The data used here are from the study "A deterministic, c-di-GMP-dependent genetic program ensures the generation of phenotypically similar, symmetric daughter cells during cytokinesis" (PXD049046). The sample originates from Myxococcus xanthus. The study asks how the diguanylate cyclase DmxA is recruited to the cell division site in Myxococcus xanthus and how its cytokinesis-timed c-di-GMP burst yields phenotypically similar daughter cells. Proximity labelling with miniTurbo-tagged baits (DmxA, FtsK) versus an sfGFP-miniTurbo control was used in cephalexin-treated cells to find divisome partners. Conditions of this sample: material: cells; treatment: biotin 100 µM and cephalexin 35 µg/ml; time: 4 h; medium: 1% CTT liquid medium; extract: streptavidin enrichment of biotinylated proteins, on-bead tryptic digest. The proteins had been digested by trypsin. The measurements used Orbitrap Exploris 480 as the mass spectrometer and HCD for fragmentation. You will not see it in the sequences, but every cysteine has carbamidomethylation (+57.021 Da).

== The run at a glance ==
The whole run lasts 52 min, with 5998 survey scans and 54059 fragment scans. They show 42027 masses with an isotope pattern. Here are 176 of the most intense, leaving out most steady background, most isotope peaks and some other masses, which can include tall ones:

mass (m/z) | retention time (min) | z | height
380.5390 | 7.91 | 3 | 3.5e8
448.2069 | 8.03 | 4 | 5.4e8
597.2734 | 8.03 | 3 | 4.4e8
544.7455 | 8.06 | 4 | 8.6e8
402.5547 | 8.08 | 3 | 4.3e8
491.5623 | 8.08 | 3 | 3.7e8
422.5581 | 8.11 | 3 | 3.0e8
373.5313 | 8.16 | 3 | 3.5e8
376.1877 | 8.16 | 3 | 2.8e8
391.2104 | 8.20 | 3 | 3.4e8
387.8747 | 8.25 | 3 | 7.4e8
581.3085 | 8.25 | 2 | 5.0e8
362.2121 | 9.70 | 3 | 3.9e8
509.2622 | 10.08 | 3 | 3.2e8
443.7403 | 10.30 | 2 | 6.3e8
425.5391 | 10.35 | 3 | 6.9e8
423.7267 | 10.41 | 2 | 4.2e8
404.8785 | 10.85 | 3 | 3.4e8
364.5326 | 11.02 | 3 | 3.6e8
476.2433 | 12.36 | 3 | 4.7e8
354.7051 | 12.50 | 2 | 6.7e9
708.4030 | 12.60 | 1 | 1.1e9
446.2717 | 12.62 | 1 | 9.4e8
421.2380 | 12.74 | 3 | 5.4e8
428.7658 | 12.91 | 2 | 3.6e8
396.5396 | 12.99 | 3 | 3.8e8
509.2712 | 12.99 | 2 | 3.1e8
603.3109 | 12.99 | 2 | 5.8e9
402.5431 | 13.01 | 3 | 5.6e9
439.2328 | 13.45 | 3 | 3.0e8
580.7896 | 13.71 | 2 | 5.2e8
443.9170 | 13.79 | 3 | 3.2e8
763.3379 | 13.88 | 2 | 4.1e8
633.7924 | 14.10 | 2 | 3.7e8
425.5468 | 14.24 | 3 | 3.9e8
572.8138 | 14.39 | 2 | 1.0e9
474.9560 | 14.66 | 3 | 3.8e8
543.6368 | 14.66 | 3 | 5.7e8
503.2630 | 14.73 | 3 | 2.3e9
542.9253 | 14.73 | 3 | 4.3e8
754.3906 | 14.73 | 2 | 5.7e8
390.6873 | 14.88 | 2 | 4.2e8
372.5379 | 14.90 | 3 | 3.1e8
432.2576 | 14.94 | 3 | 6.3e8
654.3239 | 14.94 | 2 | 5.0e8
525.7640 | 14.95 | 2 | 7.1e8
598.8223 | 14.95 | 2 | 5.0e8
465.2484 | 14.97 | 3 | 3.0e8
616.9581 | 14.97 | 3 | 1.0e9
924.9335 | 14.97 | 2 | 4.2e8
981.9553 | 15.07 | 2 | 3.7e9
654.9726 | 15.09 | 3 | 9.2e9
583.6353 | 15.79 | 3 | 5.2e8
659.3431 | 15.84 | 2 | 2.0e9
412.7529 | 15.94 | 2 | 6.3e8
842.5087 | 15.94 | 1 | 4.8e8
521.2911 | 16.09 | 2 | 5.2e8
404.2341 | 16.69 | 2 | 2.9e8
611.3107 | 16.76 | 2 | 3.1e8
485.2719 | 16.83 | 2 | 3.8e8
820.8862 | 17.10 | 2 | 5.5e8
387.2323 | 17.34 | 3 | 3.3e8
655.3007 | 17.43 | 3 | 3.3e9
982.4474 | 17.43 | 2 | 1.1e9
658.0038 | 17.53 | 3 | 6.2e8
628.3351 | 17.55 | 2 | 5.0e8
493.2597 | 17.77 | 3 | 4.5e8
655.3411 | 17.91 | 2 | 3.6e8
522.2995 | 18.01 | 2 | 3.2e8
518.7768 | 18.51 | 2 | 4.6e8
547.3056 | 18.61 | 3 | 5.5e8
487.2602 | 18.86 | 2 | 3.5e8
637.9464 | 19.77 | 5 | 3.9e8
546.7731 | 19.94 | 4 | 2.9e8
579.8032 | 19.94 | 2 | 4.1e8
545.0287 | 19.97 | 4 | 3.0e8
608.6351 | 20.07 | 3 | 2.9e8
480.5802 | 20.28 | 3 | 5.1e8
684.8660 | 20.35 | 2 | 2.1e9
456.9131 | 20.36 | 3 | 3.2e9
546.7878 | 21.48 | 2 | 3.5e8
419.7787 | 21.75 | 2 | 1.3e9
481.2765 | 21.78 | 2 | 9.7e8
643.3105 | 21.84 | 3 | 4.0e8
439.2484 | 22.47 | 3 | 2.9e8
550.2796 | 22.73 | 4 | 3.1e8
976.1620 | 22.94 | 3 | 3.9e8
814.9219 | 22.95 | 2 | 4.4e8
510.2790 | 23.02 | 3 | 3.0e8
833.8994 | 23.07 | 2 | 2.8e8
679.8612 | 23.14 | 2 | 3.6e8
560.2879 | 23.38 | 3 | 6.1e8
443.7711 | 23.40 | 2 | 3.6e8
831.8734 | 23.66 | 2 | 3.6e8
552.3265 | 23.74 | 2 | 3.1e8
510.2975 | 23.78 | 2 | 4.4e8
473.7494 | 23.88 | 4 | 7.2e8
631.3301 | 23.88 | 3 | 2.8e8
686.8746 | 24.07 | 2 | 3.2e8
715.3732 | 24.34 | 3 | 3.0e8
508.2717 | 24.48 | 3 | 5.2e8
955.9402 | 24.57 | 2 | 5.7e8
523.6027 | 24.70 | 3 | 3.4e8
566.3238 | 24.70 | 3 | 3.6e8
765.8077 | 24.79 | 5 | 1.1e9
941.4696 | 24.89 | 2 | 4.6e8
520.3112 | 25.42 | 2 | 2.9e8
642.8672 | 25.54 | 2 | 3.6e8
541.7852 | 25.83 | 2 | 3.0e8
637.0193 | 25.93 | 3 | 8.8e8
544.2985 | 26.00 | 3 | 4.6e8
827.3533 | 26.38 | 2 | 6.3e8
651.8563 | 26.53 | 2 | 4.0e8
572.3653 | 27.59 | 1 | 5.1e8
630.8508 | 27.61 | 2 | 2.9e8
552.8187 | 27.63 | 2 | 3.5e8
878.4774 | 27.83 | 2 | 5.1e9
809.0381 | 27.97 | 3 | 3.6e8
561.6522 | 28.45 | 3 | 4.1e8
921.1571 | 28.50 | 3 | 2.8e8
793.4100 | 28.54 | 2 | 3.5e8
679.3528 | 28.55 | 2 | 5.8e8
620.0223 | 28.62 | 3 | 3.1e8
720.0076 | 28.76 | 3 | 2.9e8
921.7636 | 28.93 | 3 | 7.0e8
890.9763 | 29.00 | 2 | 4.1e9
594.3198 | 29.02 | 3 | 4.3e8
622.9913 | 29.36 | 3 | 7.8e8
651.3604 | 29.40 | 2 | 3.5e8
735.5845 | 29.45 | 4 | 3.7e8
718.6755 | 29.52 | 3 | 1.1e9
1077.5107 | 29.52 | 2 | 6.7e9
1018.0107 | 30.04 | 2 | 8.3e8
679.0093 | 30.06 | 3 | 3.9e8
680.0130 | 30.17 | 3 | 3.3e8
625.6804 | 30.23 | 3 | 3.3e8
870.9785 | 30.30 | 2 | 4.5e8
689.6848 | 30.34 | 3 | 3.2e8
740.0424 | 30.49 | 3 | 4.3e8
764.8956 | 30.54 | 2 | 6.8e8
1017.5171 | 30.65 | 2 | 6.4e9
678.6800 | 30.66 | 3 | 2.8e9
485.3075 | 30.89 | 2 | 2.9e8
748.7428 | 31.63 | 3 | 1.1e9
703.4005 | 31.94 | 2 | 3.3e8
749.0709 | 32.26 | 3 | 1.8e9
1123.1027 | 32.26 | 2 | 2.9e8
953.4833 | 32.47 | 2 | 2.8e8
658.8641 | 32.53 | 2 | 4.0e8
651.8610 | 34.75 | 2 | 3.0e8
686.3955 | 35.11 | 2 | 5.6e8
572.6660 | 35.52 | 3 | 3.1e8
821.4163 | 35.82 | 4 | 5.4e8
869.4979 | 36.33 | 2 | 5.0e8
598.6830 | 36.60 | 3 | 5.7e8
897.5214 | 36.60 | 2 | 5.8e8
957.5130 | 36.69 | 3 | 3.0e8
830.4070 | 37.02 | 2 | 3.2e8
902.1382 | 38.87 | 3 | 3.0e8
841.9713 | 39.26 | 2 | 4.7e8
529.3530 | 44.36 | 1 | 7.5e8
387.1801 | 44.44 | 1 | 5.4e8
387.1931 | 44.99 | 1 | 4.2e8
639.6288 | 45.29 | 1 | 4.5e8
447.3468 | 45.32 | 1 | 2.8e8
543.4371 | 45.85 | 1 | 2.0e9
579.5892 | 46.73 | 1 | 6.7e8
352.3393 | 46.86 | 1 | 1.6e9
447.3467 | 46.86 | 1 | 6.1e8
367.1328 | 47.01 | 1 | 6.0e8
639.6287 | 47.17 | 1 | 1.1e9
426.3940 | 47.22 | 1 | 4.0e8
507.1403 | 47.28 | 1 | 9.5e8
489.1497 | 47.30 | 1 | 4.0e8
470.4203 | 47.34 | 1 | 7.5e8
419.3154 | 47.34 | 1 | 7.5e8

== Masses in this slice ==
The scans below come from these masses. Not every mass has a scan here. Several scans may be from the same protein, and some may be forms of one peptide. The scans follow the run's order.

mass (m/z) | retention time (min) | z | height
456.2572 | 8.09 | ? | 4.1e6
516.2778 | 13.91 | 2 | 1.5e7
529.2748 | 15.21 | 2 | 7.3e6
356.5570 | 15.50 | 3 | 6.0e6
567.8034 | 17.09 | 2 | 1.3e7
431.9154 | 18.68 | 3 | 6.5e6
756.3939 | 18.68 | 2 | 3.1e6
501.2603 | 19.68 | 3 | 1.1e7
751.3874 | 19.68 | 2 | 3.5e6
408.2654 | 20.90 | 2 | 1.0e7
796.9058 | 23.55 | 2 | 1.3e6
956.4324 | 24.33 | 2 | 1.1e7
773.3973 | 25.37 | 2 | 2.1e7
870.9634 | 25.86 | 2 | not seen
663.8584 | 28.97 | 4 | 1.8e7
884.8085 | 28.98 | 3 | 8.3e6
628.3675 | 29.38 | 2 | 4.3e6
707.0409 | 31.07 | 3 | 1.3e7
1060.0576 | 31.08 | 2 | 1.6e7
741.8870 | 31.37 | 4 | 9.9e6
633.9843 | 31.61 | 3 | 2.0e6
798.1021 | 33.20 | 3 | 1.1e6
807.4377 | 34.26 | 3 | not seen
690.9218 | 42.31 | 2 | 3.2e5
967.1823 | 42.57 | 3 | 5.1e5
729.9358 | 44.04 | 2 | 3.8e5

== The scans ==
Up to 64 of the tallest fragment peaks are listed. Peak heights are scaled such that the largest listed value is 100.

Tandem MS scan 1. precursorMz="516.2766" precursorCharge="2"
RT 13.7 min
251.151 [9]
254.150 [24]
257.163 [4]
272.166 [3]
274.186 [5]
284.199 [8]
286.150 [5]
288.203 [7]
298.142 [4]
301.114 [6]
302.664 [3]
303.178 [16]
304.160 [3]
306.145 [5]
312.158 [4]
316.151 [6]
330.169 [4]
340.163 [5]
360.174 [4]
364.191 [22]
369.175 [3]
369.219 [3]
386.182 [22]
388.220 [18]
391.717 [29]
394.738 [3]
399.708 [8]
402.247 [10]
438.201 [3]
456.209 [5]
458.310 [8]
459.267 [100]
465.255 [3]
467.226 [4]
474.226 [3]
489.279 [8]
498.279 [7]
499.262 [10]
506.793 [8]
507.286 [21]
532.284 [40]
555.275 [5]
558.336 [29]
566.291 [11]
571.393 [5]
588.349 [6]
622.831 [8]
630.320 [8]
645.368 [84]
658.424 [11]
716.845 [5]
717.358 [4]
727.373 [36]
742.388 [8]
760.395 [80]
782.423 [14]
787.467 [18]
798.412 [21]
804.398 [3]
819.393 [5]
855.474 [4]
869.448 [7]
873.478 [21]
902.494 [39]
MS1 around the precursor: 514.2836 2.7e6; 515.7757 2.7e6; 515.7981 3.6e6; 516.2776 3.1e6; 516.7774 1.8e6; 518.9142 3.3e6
Sequence: GTLDSVGVAGR (99%)
From: Small ribosomal subunit protein uS12 (rpsL, Q8KRD1)
Interpreted peaks: y3 = 303.178; y4 = 402.247; y5 = 459.267; y6 = 558.336; y7 = 645.368; y8 = 760.395; y9 = 873.478; y3-NH3 = 286.150; y8-H2O = 742.388; y9-H2O = 855.474; b3-H2O = 254.150; b4-H2O = 369.175; b5-H2O = 456.209; b6-H2O = 555.275; internal-LDS-H2O = 298.142; internal-TLD-H2O = 312.158; internal-LDS = 316.151; internal-TLD = 330.169
Looks chimeric with: KDESIAIVR [z=2] - y2 = 274.186; y4 = 458.310; y5 = 571.393; y6 = 658.424; y7 = 787.467; y8 = 902.494

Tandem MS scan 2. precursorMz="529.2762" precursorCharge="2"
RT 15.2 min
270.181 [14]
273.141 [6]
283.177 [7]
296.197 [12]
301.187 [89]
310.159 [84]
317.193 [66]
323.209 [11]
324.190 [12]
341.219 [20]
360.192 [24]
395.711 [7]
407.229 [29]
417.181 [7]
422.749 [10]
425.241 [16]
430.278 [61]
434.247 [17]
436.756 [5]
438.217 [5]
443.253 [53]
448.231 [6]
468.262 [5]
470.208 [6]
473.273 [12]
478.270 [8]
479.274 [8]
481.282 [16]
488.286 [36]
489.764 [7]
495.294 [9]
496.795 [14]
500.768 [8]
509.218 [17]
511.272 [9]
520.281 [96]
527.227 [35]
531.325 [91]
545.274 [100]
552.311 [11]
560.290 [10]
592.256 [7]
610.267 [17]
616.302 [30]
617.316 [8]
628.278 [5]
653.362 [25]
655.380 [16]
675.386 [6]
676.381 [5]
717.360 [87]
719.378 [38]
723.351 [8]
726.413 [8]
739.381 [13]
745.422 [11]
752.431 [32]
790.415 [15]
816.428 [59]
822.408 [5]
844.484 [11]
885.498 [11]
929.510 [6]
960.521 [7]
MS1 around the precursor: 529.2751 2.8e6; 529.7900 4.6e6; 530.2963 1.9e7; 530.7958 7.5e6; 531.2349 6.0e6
Sequence: GDK(+226.08)TLAAR (90%)
From: Sigma-54 dependent DNA-binding response regulator (MXAN_2516, Q1D9D8)
Interpreted peaks: y3 = 317.193; y4 = 430.278; y5 = 531.325; y6 = 885.498; y6++ = 443.253; y7++ = 500.768; b3 = 527.227; b4 = 628.278; y6-H2O++ = 434.247; b3-H2O = 509.218; b4-H2O = 610.267; b5-H2O = 723.351

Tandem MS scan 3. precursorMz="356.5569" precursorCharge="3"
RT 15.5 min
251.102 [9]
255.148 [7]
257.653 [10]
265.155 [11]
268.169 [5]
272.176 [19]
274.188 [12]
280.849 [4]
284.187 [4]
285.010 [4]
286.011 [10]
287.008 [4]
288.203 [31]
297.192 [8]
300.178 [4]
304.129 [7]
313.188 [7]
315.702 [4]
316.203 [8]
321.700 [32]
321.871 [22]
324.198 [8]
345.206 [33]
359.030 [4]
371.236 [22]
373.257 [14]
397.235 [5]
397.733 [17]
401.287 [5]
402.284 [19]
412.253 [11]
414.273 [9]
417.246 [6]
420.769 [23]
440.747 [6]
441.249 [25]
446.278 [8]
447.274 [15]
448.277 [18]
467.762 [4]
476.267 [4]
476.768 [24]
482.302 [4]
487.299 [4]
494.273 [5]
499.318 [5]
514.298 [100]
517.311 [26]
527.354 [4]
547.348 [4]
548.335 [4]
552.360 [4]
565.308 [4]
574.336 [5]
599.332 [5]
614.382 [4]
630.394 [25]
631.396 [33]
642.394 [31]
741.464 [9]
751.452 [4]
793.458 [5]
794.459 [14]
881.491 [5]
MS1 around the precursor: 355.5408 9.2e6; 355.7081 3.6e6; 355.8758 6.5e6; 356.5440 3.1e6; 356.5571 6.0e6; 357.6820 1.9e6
Sequence: NIVVKPELR (99%)
From: GNAT family N-acetyltransferase (BHS09_33615, A0AAE6G5Z0)
Interpreted peaks: y2 = 288.203; y3 = 417.246; y4 = 514.298; y4++ = 257.653; y5 = 642.394; y5++ = 321.700; y6 = 741.464; y6++ = 371.236; y7++ = 420.769; y7+++ = 280.849; b8++ = 447.274; y5-NH3++ = 313.188; y7-NH3++ = 412.253
Looks chimeric with: LASYLDKVR [z=3] - y2 = 274.188; y3 = 402.284; y4 = 517.311; y5 = 630.394; y6 = 793.458

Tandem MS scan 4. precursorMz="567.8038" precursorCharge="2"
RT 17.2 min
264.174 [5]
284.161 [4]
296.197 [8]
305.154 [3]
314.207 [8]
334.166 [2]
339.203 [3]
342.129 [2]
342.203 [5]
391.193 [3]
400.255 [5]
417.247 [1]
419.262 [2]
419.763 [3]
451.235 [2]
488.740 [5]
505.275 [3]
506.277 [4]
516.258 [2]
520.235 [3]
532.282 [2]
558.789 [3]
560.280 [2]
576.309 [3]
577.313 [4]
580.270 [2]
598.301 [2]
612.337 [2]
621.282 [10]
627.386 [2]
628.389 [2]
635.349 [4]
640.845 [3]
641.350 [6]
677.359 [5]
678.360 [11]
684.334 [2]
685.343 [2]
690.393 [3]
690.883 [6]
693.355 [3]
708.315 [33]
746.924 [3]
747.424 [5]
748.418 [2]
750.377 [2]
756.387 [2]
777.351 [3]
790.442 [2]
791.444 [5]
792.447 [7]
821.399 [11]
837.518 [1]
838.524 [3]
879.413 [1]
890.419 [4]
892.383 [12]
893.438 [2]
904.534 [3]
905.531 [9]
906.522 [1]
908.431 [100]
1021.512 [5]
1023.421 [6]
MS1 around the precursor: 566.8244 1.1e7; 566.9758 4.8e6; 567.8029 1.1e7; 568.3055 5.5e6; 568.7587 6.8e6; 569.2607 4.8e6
Sequence: LISLSTETDR (99%)
From: Mutual gliding-motility protein MglA (mglA, Q1DB04)
Interpreted peaks: y3 = 391.193; y4 = 520.235; y5 = 621.282; y6 = 708.315; y7 = 821.399; y8 = 908.431; y9 = 1021.512; b3 = 314.207; y8-H2O = 890.419; b3-H2O = 296.197
Looks chimeric with: VELLTAGTTAR [z=2] - b3 = 342.203; y5 = 505.275; y6 = 576.309; y7 = 677.359; y8 = 790.442

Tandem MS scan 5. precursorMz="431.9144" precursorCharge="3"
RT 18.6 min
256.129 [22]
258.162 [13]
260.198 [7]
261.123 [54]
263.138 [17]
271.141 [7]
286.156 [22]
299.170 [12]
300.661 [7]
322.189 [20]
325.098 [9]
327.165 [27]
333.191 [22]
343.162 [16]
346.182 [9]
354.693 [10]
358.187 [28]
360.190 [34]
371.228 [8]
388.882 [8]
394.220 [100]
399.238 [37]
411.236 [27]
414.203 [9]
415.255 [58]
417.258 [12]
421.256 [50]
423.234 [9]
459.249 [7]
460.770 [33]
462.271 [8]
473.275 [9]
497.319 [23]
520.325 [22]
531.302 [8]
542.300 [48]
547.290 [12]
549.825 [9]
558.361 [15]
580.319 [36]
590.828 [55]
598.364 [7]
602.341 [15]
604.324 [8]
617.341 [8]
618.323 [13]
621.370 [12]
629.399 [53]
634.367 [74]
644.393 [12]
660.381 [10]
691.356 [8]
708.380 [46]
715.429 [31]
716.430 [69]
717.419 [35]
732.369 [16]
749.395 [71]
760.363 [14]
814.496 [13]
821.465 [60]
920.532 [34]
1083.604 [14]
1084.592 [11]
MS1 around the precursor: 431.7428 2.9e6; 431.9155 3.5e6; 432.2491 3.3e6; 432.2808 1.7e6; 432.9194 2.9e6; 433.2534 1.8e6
Sequence: IPYVIQYNKR (99%)
From: Mutual gliding-motility protein MglA (mglA, Q1DB04)
Interpreted peaks: y3 = 417.258; y4 = 580.319; y5 = 708.380; y5++ = 354.693; y6 = 821.465; y6++ = 411.236; y7 = 920.532; y7++ = 460.770; y8 = 1083.604; y8++ = 542.300; y9++ = 590.828; y9+++ = 394.220; b4 = 473.275; y5-NH3 = 691.356; y5-NH3++ = 346.182; internal-PYV = 360.190
Looks chimeric with: LDNVVFR [z=2] - y2 = 322.189; b3 = 343.162; y3 = 421.256; y4 = 520.325; y5 = 634.367; y6 = 749.395

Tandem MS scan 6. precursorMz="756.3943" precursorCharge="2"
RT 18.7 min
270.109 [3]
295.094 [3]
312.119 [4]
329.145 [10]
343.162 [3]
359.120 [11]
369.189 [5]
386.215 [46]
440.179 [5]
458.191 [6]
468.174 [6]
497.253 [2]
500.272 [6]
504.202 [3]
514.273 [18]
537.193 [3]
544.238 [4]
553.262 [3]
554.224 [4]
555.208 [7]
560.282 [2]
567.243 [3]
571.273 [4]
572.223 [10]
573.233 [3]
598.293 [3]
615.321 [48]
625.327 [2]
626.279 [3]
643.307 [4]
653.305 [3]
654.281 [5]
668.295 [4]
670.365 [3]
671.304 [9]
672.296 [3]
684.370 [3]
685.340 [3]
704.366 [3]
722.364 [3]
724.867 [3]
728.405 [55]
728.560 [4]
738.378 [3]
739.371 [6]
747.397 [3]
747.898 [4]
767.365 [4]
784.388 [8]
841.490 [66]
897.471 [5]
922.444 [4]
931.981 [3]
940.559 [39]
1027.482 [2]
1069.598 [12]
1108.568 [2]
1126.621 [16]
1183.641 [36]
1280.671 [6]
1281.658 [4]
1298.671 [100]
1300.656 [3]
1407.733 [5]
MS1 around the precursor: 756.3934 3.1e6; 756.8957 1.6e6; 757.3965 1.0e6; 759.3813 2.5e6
Sequence: NVDGGEVLLTQPNR (99%)
From: 2',3'-cyclic-nucleotide 2'-phosphodiesterase (MXAN_6266, Q1CYX8)
Interpreted peaks: y3 = 386.215; y4 = 514.273; y5 = 615.321; y6 = 728.405; y7 = 841.490; y8 = 940.559; y9 = 1069.598; y10 = 1126.621; y11 = 1183.641; y12 = 1298.671; b3 = 329.145; b7 = 671.304; b8 = 784.388; b9 = 897.471; y3-NH3 = 369.189; y5-NH3 = 598.293; y12-H2O = 1280.671; b3-NH3 = 312.119; b6-H2O = 554.224; b6-NH3 = 555.208; b8-NH3 = 767.365; b11-H2O = 1108.568; a7 = 643.307; internal-GGEV = 343.162; internal-DGGE = 359.120

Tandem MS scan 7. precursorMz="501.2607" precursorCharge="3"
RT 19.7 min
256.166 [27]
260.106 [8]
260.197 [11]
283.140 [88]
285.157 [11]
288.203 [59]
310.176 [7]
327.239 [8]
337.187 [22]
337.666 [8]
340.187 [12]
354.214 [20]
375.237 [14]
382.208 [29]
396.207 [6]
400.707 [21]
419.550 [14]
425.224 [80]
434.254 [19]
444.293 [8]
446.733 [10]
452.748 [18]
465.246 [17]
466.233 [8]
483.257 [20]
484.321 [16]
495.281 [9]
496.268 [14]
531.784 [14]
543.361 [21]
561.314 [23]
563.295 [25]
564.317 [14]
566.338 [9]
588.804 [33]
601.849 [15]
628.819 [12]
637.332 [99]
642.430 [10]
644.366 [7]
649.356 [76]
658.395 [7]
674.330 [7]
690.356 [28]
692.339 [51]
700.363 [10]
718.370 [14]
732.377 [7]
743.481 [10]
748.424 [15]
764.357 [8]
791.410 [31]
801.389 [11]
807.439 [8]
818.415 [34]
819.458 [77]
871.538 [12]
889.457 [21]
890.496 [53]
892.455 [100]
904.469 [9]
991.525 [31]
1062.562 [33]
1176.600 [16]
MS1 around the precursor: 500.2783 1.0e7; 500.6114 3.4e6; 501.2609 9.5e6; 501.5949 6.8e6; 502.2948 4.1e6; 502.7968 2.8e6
Sequence: DLPNAVTVEEMRK (99%)
From: Mutual gliding-motility protein MglA (mglA, Q1DB04)
Interpreted peaks: y3 = 434.254; y4 = 563.295; y5 = 692.339; y6 = 791.410; y6++ = 396.207; y7 = 892.455; y7++ = 446.733; y8 = 991.525; y8++ = 496.268; y9 = 1062.562; y9++ = 531.784; y10 = 1176.600; y10++ = 588.804; y11++ = 637.332; y11+++ = 425.224; y5-H2O = 674.330; y5-H2O++ = 337.666; y11-NH3++ = 628.819; internal-PNA = 283.140; internal-NAV = 285.157; internal-PNAV = 382.208; internal-PNAVT = 483.257

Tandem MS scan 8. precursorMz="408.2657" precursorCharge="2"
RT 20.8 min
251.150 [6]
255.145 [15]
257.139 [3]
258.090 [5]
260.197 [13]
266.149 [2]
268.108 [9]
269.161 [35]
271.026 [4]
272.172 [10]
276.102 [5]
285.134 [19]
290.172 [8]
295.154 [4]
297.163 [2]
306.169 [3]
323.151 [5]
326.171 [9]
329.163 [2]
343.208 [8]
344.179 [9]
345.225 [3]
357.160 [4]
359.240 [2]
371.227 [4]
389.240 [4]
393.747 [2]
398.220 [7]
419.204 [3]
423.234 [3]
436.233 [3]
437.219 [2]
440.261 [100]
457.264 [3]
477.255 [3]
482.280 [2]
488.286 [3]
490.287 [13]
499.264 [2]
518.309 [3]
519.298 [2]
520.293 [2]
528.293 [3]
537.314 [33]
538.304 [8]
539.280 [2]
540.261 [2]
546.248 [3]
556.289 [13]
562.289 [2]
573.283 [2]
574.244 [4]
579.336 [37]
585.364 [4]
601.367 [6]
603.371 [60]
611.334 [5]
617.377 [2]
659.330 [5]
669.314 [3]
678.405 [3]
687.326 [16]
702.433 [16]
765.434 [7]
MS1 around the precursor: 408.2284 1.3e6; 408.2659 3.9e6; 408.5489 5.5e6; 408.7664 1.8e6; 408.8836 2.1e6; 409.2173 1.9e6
Sequence: LVLTELK (98%)
From: Mutual gliding-motility protein MglA (mglA, Q1DB04)
Interpreted peaks: y2 = 260.197; y3 = 389.240; y4 = 490.287; y5 = 603.371; y6 = 702.433; y3-H2O = 371.227; y5-H2O = 585.364; y6-NH3++ = 343.208; internal-LTE-H2O = 326.171; internal-LTE = 344.179; internal-LTEL = 457.264
Looks chimeric with: FHLTGMPPAPR [z=3] - y2 = 272.172; b2 = 285.134; b3 = 398.220; y4 = 440.261; b4 = 499.264; y5 = 537.314; b5 = 556.289; b6 = 687.326

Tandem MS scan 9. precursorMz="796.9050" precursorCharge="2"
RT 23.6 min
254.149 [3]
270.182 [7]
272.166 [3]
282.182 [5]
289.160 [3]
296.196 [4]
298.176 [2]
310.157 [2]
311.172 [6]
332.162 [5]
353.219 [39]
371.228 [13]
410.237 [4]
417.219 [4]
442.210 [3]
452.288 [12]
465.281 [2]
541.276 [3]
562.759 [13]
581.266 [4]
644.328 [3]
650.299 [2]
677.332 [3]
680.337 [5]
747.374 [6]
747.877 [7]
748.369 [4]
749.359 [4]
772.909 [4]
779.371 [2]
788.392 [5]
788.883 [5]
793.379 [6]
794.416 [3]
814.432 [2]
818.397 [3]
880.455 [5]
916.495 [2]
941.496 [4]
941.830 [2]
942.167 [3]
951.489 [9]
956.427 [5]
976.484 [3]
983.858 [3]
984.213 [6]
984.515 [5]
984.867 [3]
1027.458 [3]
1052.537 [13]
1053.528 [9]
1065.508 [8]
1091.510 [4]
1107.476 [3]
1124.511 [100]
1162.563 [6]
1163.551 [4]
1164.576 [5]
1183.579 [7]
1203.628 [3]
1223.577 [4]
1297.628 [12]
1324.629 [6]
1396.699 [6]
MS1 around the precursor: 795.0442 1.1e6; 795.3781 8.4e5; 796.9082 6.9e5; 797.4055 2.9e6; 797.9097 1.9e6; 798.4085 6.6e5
Sequence: VPVNMTASIVYEGGR (99%)
From: histidine kinase (HNV28_05825, A0A7Y4MQV8)
Interpreted peaks: y3 = 289.160; y5 = 581.266; y6 = 680.337; y8 = 880.455; y9 = 951.489; y10 = 1052.537; y11 = 1183.579; y12 = 1297.628; y13 = 1396.699; y14++ = 747.374; b3 = 296.196; b4 = 410.237; b5 = 541.276; precursor-NH3++ = 788.392; y14++ iso1 = 747.877

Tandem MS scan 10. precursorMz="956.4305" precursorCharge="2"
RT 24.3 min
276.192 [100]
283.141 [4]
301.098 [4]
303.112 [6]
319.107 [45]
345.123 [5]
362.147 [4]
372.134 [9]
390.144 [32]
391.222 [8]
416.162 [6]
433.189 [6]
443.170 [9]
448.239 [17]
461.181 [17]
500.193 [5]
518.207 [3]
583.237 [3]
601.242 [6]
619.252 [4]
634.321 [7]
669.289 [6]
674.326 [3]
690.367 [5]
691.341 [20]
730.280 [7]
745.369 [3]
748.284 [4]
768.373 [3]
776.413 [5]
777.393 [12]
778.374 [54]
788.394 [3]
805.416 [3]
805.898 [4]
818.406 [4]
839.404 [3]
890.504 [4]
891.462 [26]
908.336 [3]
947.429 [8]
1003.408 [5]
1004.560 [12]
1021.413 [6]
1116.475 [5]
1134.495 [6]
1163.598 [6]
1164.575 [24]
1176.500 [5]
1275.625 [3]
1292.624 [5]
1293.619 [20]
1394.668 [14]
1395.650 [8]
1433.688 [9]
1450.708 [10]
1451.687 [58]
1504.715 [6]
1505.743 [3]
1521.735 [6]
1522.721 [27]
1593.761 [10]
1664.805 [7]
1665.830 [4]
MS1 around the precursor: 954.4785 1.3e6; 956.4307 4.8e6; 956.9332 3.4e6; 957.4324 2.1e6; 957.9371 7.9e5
Sequence: no reliable match

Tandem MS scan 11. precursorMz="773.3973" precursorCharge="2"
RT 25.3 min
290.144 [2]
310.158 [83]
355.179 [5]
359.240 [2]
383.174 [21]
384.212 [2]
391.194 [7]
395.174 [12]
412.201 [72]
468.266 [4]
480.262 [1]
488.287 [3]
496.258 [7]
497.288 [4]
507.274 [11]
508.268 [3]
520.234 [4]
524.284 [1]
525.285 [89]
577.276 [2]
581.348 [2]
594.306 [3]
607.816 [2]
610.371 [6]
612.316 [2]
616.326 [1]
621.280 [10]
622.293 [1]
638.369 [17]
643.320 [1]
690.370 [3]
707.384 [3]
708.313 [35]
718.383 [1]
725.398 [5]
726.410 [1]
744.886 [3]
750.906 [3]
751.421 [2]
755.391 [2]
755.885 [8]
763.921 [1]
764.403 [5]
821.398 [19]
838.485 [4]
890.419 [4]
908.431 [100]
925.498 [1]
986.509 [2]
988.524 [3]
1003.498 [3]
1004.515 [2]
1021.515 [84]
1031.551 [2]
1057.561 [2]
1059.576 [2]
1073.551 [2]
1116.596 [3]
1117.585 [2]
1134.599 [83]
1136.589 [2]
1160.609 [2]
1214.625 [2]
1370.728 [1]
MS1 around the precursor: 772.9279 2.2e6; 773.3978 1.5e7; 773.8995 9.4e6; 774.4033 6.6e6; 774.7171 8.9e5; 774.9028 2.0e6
Compared with scan 4, the neutral mass is about 411.19 Da heavier. Shared peaks include scan 4's y3, y4, y5, y6, y7, y8 and y9. Shifted by that mass: that scan's b3 to 725.398 (b5 here).
Sequence: GK(+226.08)LISLSTETDR (90%)
From: Mutual gliding-motility protein MglA (mglA, Q1DB04)
Interpreted peaks: y2 = 290.144; y3 = 391.194; y4 = 520.234; y5 = 621.280; y6 = 708.313; y7 = 821.398; y8 = 908.431; y9 = 1021.515; y10 = 1134.599; y11++ = 744.886; b2 = 412.201; b3 = 525.285; b4 = 638.369; b5 = 725.398; b6 = 838.485; y8-H2O = 890.419; y9-H2O = 1003.498; y10-H2O = 1116.596; b2-NH3 = 395.174; b3-H2O = 507.274; b5-H2O = 707.384; a3 = 497.288; a4 = 610.371; internal-K(+226.08)L = 468.266; internal-K(+226.08)LI = 581.348

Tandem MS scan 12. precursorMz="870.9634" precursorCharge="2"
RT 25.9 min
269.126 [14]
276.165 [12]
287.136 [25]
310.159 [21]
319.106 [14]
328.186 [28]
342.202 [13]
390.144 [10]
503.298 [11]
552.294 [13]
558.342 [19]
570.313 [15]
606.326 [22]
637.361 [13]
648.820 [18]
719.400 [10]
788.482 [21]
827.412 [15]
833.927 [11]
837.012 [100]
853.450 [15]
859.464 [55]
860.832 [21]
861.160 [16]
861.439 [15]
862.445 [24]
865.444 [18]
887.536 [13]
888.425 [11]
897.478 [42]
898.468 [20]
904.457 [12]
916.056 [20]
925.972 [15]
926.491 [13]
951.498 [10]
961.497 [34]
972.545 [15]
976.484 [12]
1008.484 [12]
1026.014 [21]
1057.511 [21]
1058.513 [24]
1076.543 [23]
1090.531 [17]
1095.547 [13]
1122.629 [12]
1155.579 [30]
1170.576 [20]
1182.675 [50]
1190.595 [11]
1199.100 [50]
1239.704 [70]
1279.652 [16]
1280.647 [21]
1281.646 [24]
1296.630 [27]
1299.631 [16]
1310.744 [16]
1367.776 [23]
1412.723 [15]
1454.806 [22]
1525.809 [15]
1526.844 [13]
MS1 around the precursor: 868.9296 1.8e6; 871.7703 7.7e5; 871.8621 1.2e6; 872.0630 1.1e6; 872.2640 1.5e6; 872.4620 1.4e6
Sequence: SQASGAGPLIQVENITR (99%)
From: Macrolide ABC transporter ATP-binding protein (BHS09_20540, A0AAE6G1R5)
Interpreted peaks: y2 = 276.165; y4 = 503.298; y7 = 859.464; y8 = 972.545; y10 = 1182.675; y11 = 1239.704; y12 = 1310.744; y13 = 1367.776; y14 = 1454.806; y15 = 1525.809; b3 = 287.136; y14-NH3++ = 719.400; b3-H2O = 269.126; b10-NH3 = 865.444; precursor-NH3++ = 862.445

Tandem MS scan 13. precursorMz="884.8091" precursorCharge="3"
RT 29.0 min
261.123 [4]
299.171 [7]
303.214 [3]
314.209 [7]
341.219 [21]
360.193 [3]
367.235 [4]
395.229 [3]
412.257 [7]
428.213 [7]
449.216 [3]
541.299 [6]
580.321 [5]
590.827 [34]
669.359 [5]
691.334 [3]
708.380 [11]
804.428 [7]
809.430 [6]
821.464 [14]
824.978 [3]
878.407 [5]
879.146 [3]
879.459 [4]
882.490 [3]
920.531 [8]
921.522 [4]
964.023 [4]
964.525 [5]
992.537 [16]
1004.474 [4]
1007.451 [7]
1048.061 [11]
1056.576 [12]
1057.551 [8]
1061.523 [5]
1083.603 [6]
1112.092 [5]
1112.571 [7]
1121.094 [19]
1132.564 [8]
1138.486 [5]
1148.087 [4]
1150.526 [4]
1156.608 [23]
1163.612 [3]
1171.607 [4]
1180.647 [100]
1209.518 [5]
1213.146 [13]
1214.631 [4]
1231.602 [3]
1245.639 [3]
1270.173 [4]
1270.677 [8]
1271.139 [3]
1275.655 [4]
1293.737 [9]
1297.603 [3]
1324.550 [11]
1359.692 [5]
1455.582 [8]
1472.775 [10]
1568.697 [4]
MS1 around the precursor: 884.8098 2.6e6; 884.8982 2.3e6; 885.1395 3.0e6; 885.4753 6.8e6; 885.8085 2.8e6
Compared with scan 5, the neutral mass is about 1358.68 Da heavier. The peaks in common include that scan's y4, y5, y6, y7, y8 and y9++.
Sequence: INLAEQGYDLNKIPYVIQYNKR (99%)
From: Mutual gliding-motility protein MglA (mglA, Q1DB04)
Interpreted peaks: y2 = 303.214; y4 = 580.321; y5 = 708.380; y6 = 821.464; y7 = 920.531; y8 = 1083.603; y9 = 1180.647; y9++ = 590.827; y10 = 1293.737; y13++ = 824.978; y14++ = 882.490; y15++ = 964.023; y16++ = 992.537; y17++ = 1056.576; y18++ = 1121.094; y19++ = 1156.608; y20++ = 1213.146; y21++ = 1270.173; b3 = 341.219; b4 = 412.257; b5 = 541.299; b6 = 669.359; b9 = 1004.474; b11 = 1231.602; b12 = 1359.692; b13 = 1472.775; y6-NH3 = 804.428; y9-NH3 = 1163.612; y17-NH3++ = 1048.061; y18-H2O++ = 1112.092; y18-NH3++ = 1112.571; y19-NH3++ = 1148.087; b4-NH3 = 395.229; b17-NH3++ = 964.525; precursor-NH3+++ = 879.146; internal-PY = 261.123; internal-NLA = 299.171; internal-PYV = 360.193; internal-NLAE = 428.213; y21++ iso1 = 1270.677

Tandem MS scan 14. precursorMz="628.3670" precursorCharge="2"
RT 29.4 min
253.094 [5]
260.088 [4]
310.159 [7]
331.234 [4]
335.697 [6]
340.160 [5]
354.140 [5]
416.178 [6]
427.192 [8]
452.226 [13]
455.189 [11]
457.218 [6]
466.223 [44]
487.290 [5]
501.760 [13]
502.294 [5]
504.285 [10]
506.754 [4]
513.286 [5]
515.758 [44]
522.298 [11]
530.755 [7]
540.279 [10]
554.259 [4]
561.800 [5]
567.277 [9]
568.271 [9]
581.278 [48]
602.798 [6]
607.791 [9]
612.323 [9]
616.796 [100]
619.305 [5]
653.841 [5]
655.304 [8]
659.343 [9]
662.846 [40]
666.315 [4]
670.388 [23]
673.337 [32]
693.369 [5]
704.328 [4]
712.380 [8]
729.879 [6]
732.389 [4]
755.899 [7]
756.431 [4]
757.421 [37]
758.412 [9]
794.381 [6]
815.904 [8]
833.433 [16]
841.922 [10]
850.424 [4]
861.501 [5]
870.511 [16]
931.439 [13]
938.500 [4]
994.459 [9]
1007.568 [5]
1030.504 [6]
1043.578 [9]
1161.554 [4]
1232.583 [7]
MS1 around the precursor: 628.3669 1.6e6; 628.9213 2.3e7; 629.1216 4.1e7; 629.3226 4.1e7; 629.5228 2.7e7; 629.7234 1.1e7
Sequence: VLPLTLDITDR (90%)
From: NADP-dependent 3-hydroxy acid dehydrogenase (BHS09_34465, A0AAE6G6T6)
Interpreted peaks: y4 = 504.285; y5 = 619.305; y5++ = 310.159; y6 = 732.389; y7 = 833.433; y9 = 1043.578; y9++ = 522.298; y9-H2O++ = 513.286
Looks chimeric with: ATQDIHGAHVMALLGDSVTTDHISPAGNIAK [z=5] - y3 = 331.234; b4 = 416.178; y7 = 670.388; y8 = 757.421; b8 = 794.381; y9 = 870.511; b9 = 931.439; y10 = 1007.568; b11 = 1161.554; b12 = 1232.583

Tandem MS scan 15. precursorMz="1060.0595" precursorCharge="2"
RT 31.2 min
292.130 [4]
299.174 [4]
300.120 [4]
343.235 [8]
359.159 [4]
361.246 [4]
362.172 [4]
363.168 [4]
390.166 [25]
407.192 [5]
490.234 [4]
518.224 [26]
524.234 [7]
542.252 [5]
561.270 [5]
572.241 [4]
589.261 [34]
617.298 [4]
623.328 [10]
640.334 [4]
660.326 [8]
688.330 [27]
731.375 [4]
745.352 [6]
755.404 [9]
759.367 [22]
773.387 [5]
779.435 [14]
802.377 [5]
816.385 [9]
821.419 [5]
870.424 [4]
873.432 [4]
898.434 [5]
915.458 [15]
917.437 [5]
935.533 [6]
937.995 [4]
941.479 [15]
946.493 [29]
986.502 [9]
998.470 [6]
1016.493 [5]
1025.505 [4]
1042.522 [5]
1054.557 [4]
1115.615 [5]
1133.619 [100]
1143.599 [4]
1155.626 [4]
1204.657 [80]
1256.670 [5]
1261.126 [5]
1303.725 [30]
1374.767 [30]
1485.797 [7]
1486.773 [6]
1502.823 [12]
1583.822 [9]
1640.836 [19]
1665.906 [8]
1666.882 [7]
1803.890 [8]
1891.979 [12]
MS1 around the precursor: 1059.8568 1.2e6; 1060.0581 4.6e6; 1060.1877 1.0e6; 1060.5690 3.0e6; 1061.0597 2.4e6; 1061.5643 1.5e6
Sequence: NIPEYQAVAPTGVGVFDTLK (99%)
From: Mutual gliding-motility protein MglA (mglA, Q1DB04)
Interpreted peaks: y3 = 361.246; y7 = 779.435; y11 = 1133.619; y12 = 1204.657; y13 = 1303.725; y14 = 1374.767; y15 = 1502.823; y16 = 1665.906; y18 = 1891.979; y18++ = 946.493; b5 = 617.298; b6 = 745.352; b7 = 816.385; b8 = 915.458; b9 = 986.502; y3-H2O = 343.235; y11-H2O = 1115.615; y15-NH3 = 1485.797; b8-NH3 = 898.434; internal-YQ = 292.130; internal-QAV = 299.174; internal-VFD = 362.172; internal-YQA = 363.168; internal-PEY = 390.166; internal-PEYQ = 518.224; internal-PEYQA = 589.261; internal-PEYQAV = 688.330

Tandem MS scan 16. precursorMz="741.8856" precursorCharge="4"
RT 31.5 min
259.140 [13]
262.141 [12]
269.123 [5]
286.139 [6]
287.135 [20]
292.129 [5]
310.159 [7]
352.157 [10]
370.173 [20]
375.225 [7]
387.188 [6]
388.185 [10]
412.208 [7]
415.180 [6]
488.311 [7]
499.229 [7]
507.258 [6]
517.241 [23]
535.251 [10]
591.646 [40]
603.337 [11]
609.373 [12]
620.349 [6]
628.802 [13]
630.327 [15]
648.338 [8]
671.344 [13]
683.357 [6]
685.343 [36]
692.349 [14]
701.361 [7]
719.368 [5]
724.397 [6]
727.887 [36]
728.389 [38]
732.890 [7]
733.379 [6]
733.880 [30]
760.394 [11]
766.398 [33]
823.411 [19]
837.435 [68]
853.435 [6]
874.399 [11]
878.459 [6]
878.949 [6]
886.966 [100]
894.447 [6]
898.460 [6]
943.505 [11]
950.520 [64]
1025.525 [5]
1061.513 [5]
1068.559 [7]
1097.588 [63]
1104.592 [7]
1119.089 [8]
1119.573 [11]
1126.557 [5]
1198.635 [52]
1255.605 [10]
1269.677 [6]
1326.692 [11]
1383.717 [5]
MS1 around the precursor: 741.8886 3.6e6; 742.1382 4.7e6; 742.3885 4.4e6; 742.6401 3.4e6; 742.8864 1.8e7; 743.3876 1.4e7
Sequence: LTN(+0.98)GIEVTSYIPGVGHNLQEHSVVMIR (50%)
From: Small ribosomal subunit protein uS12 (rpsL, Q8KRD1), if the peptide is right
Interpreted peaks: y13++ = 760.394; y13+++ = 507.258; y16++ = 886.966; y16+++ = 591.646; y17++ = 943.505; y19++ = 1068.559; y20++ = 1119.089; b4 = 387.188; b7 = 728.389; y16-NH3++ = 878.459; b9-H2O = 898.460; b10-H2O = 1061.513; internal-N(+0.98)GI = 286.139; internal-N(+0.98)GIE = 415.180

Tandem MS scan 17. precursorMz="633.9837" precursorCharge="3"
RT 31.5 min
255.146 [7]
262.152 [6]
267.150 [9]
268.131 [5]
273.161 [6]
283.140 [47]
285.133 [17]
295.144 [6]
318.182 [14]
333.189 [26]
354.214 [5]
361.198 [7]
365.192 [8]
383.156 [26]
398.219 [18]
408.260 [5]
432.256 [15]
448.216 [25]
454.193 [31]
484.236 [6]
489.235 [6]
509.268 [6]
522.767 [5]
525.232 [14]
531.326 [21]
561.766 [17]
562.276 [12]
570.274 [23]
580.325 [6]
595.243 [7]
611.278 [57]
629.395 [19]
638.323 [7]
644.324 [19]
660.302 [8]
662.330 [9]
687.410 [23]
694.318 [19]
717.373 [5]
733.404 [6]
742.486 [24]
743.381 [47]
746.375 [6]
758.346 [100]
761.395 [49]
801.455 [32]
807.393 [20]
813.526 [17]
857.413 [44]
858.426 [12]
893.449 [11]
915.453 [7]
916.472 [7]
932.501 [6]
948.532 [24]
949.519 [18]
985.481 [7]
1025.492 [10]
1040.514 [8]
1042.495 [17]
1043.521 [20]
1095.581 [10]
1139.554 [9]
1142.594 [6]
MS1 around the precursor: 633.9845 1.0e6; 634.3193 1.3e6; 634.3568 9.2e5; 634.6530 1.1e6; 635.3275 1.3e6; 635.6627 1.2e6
Sequence: FHLYTVPGQVFYDASR (99%)
From: Mutual gliding-motility protein MglA (mglA, Q1DB04)
Interpreted peaks: y2 = 262.152; y3 = 333.189; y4 = 448.216; y5 = 611.278; y6 = 758.346; y7 = 857.413; y8 = 985.481; y9 = 1042.495; y10 = 1139.554; y10++ = 570.274; b2 = 285.133; b3 = 398.219; b5 = 662.330; b6 = 761.395; b9 = 1043.521; b10 = 1142.594; y8-H2O++ = 484.236; y10-NH3++ = 561.766; b5-H2O = 644.324; b6-H2O = 743.381; a6 = 733.404; internal-PGQ = 283.140; internal-VFYD = 525.232
Looks chimeric with: GLFFNGVVSAVR [z=2] - b3 = 318.182; y4 = 432.256; y5 = 531.326; y7 = 687.410; y8 = 801.455; y9 = 948.532

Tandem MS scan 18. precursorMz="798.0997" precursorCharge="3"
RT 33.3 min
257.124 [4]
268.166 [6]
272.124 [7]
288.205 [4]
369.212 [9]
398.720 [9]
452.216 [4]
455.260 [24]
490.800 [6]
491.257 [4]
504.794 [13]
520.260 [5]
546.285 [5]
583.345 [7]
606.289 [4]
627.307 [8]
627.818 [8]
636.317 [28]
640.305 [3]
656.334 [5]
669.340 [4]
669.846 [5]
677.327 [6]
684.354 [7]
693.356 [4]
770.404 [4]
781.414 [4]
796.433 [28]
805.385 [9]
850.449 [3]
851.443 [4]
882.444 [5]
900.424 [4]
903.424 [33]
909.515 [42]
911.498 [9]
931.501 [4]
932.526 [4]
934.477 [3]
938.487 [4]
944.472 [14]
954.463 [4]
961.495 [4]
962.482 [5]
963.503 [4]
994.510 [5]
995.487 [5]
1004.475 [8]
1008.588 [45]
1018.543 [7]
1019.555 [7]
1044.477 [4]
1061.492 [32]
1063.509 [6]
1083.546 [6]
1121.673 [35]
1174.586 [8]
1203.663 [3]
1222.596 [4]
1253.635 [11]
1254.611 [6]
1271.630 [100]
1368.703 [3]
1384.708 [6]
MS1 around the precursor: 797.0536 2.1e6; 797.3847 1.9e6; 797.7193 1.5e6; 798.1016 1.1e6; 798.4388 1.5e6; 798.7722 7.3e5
Sequence: KGPLGSAGQLVIPIGTPMEEIER (90%)
From: Sigma-54 dependent DNA-binding response regulator (MXAN_2516, Q1D9D8)
Interpreted peaks: y4 = 546.285; y7 = 903.424; y7++ = 452.216; y8 = 1004.475; y9 = 1061.492; y10 = 1174.586; y11 = 1271.630; y11++ = 636.317; y12 = 1384.708; b9 = 796.433; b9++ = 398.720; b10 = 909.515; b10++ = 455.260; b11 = 1008.588; b11++ = 504.794; b12 = 1121.673; y9-NH3 = 1044.477; y11-H2O = 1253.635; y11-NH3 = 1254.611; y11-H2O++ = 627.307; y12-NH3++ = 684.354; y18-H2O++ = 961.495; internal-AGQ = 257.124; internal-GPL = 268.166; internal-PIGT = 369.212

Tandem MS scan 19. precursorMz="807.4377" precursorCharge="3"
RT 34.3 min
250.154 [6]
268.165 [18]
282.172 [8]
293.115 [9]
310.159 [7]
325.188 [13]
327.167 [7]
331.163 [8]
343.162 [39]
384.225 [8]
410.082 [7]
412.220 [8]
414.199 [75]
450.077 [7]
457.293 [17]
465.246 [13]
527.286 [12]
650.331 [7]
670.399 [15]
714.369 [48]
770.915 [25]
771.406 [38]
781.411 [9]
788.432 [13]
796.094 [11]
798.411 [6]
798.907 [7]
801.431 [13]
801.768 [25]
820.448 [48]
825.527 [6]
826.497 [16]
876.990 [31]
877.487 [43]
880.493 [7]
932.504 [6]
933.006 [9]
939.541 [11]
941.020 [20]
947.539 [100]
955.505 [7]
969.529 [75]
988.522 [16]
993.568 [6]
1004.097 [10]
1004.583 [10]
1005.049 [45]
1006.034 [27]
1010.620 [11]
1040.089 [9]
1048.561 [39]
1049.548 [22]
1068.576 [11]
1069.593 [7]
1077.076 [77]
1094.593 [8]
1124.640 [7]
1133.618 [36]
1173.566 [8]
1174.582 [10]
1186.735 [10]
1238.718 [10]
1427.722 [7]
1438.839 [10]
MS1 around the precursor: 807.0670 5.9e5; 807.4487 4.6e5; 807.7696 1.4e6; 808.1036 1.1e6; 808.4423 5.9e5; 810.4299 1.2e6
Sequence: GPLGSAGQLVIPIGTPMEEIERR (90%)
From: Sigma-54 dependent DNA-binding response regulator (MXAN_2516, Q1D9D8)
Interpreted peaks: y12 = 1427.722; y12++ = 714.369; y13++ = 770.915; y14++ = 820.448; y15++ = 876.990; y16++ = 941.020; y17++ = 969.529; y18++ = 1005.049; y19++ = 1048.561; y20++ = 1077.076; y21++ = 1133.618; y22+++ = 788.432; b3 = 268.165; b4 = 325.188; b5 = 412.220; b10 = 880.493; b11 = 993.568; y16-NH3++ = 932.504; b3-H2O = 250.154; b6-H2O = 465.246; b8-H2O = 650.331; a5 = 384.225; precursor-H2O+++ = 801.431; precursor-NH3+++ = 801.768; y15++ iso1 = 877.487; y16-NH3++ iso1 = 933.006
Looks chimeric with: DVQAIPTGSISLDIALGVGGVPKGR [z=3] - b3 = 343.162; b4 = 414.199; y4 = 457.293; b5 = 527.286; y7 = 670.399; y9 = 826.497; y11 = 1010.620; y13 = 1238.718; y15 = 1438.839

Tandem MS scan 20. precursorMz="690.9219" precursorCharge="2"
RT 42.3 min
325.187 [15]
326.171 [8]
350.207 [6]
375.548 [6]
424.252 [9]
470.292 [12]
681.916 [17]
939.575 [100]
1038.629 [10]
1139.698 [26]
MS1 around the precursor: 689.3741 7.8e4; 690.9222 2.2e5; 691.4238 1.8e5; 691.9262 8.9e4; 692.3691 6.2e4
Sequence: QLTVPWLLALAR (90%)
From: Uncharacterized protein (BHS09_00645, A0AAF1D7Z6)
Interpreted peaks: y8 = 939.575; y8++ = 470.292; y9 = 1038.629; y10 = 1139.698; b3-H2O = 325.187; b3-NH3 = 326.171; b4-H2O = 424.252; precursor-H2O++ = 681.916

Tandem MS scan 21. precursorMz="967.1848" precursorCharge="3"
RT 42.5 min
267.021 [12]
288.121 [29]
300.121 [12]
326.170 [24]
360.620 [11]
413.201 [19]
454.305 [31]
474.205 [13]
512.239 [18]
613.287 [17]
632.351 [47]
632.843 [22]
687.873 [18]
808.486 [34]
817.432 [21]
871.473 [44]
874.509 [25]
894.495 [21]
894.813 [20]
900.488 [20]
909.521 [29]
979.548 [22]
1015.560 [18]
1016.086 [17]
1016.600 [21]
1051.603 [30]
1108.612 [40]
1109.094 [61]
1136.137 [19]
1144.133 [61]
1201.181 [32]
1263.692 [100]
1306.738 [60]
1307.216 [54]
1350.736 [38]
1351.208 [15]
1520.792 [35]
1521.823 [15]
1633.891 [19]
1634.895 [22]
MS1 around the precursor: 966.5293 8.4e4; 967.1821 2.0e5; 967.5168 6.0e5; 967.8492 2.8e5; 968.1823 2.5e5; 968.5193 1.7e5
Sequence: AESPDLADAVLALLEQPEQTPEKPLPK (90%)
From: Uncharacterized protein (BHS09_00645, A0AAF1D7Z6)
Interpreted peaks: y4 = 454.305; y7 = 808.486; y11 = 1263.692; y11++ = 632.351; y13 = 1520.792; y14 = 1633.891; y14++ = 817.432; y16++ = 909.521; y20++ = 1108.612; y21++ = 1144.133; y24++ = 1306.738; y24+++ = 871.473; b3 = 288.121; b6 = 613.287; y12-NH3++ = 687.873; y16-H2O++ = 900.488; internal-SPD = 300.121; internal-PDL = 326.170; internal-SPDL = 413.201; internal-PDLAD = 512.239; y14 iso1 = 1634.895

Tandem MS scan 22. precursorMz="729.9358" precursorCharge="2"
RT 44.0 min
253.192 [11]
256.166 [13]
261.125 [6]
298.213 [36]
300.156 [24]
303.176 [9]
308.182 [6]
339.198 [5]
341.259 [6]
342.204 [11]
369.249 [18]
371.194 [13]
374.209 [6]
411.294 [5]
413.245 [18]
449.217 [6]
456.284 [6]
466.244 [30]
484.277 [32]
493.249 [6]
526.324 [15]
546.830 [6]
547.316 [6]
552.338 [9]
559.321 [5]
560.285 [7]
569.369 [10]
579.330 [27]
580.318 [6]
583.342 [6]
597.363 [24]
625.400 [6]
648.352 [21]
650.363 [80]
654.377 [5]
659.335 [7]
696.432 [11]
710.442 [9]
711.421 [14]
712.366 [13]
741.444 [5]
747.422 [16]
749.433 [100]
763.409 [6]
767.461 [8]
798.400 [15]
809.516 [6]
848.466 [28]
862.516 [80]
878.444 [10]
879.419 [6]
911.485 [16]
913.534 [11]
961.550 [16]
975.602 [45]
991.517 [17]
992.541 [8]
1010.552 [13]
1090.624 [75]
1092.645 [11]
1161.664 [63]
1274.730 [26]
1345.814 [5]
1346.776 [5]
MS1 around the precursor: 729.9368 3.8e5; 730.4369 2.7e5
Sequence: LALADLLVALYQR (99%)
From: Uncharacterized protein (BHS09_00645, A0AAF1D7Z6)
Interpreted peaks: y2 = 303.176; y3 = 466.244; y4 = 579.330; y5 = 650.363; y6 = 749.433; y7 = 862.516; y8 = 975.602; y9 = 1090.624; y10 = 1161.664; y11 = 1274.730; b3 = 298.213; b4 = 369.249; b5 = 484.277; b6 = 597.363; b7 = 710.442; b8 = 809.516; y3-NH3 = 449.217; a5 = 456.284; a6 = 569.369; internal-ALA = 256.166; internal-LAD = 300.156; internal-DLL = 342.204; internal-ALAD = 371.194

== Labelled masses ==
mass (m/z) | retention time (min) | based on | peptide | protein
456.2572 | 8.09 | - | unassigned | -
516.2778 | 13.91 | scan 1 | GTLDSVGVAGR | rpsL
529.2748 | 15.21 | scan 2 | GDK(+226.08)TLAAR | Sigma-54 dependent DNA-binding response regulator (Q1D9D8)
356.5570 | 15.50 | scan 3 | NIVVKPELR | GNAT family N-acetyltransferase (A0AAE6G5Z0)
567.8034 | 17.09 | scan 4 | LISLSTETDR | mglA
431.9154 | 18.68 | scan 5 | IPYVIQYNKR | mglA
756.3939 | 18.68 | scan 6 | NVDGGEVLLTQPNR | 2',3'-cyclic-nucleotide 2'-phosphodiesterase (Q1CYX8)
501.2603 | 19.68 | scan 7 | DLPNAVTVEEMRK | mglA
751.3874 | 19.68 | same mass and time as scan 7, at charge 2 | DLPNAVTVEEMRK | mglA
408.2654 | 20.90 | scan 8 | LVLTELK | mglA
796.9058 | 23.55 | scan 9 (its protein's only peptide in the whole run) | VPVNMTASIVYEGGR | histidine kinase (A0A7Y4MQV8) (rests on one peptide)
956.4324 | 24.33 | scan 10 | unassigned | -
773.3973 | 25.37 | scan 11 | GK(+226.08)LISLSTETDR | mglA
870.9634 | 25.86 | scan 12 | SQASGAGPLIQVENITR | Macrolide ABC transporter ATP-binding protein (A0AAE6G1R5)
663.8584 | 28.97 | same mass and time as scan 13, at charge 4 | INLAEQGYDLNKIPYVIQYNKR | mglA
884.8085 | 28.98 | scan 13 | INLAEQGYDLNKIPYVIQYNKR | mglA
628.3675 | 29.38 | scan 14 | VLPLTLDITDR | NADP-dependent 3-hydroxy acid dehydrogenase (A0AAE6G6T6)
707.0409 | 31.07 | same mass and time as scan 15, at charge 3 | NIPEYQAVAPTGVGVFDTLK | mglA
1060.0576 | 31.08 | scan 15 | NIPEYQAVAPTGVGVFDTLK | mglA
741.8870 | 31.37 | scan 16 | LTN(+0.98)GIEVTSYIPGVGHNLQEHSVVMIR (uncertain) | rpsL, if the peptide is right
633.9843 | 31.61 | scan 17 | FHLYTVPGQVFYDASR | mglA
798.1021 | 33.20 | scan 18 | KGPLGSAGQLVIPIGTPMEEIER | Sigma-54 dependent DNA-binding response regulator (Q1D9D8)
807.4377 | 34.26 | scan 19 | GPLGSAGQLVIPIGTPMEEIERR | Sigma-54 dependent DNA-binding response regulator (Q1D9D8)
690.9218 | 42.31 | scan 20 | QLTVPWLLALAR | Uncharacterized protein (A0AAF1D7Z6)
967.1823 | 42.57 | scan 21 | AESPDLADAVLALLEQPEQTPEKPLPK | Uncharacterized protein (A0AAF1D7Z6)
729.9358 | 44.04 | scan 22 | LALADLLVALYQR | Uncharacterized protein (A0AAF1D7Z6)

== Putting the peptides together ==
- Scans 2, 18 and 19: 3 peptides of Sigma-54 dependent DNA-binding response regulator (MXAN_2516, Q1D9D8). These scans cover residues 393-416 and 427-434 of its 468 residues.
- Scans 4, 5, 7, 8, 11, 13, 15 and 17: 8 peptides of Mutual gliding-motility protein MglA (mglA, Q1DB04). These scans cover residues 42-53, 74-89, 122-156, 162-181 and 186-192 of its 195 residues.
- Scans 20, 21 and 22: 3 peptides of Uncharacterized protein (BHS09_00645, A0AAF1D7Z6). These scans cover residues 20-46, 93-105 and 554-565 of its 910 residues.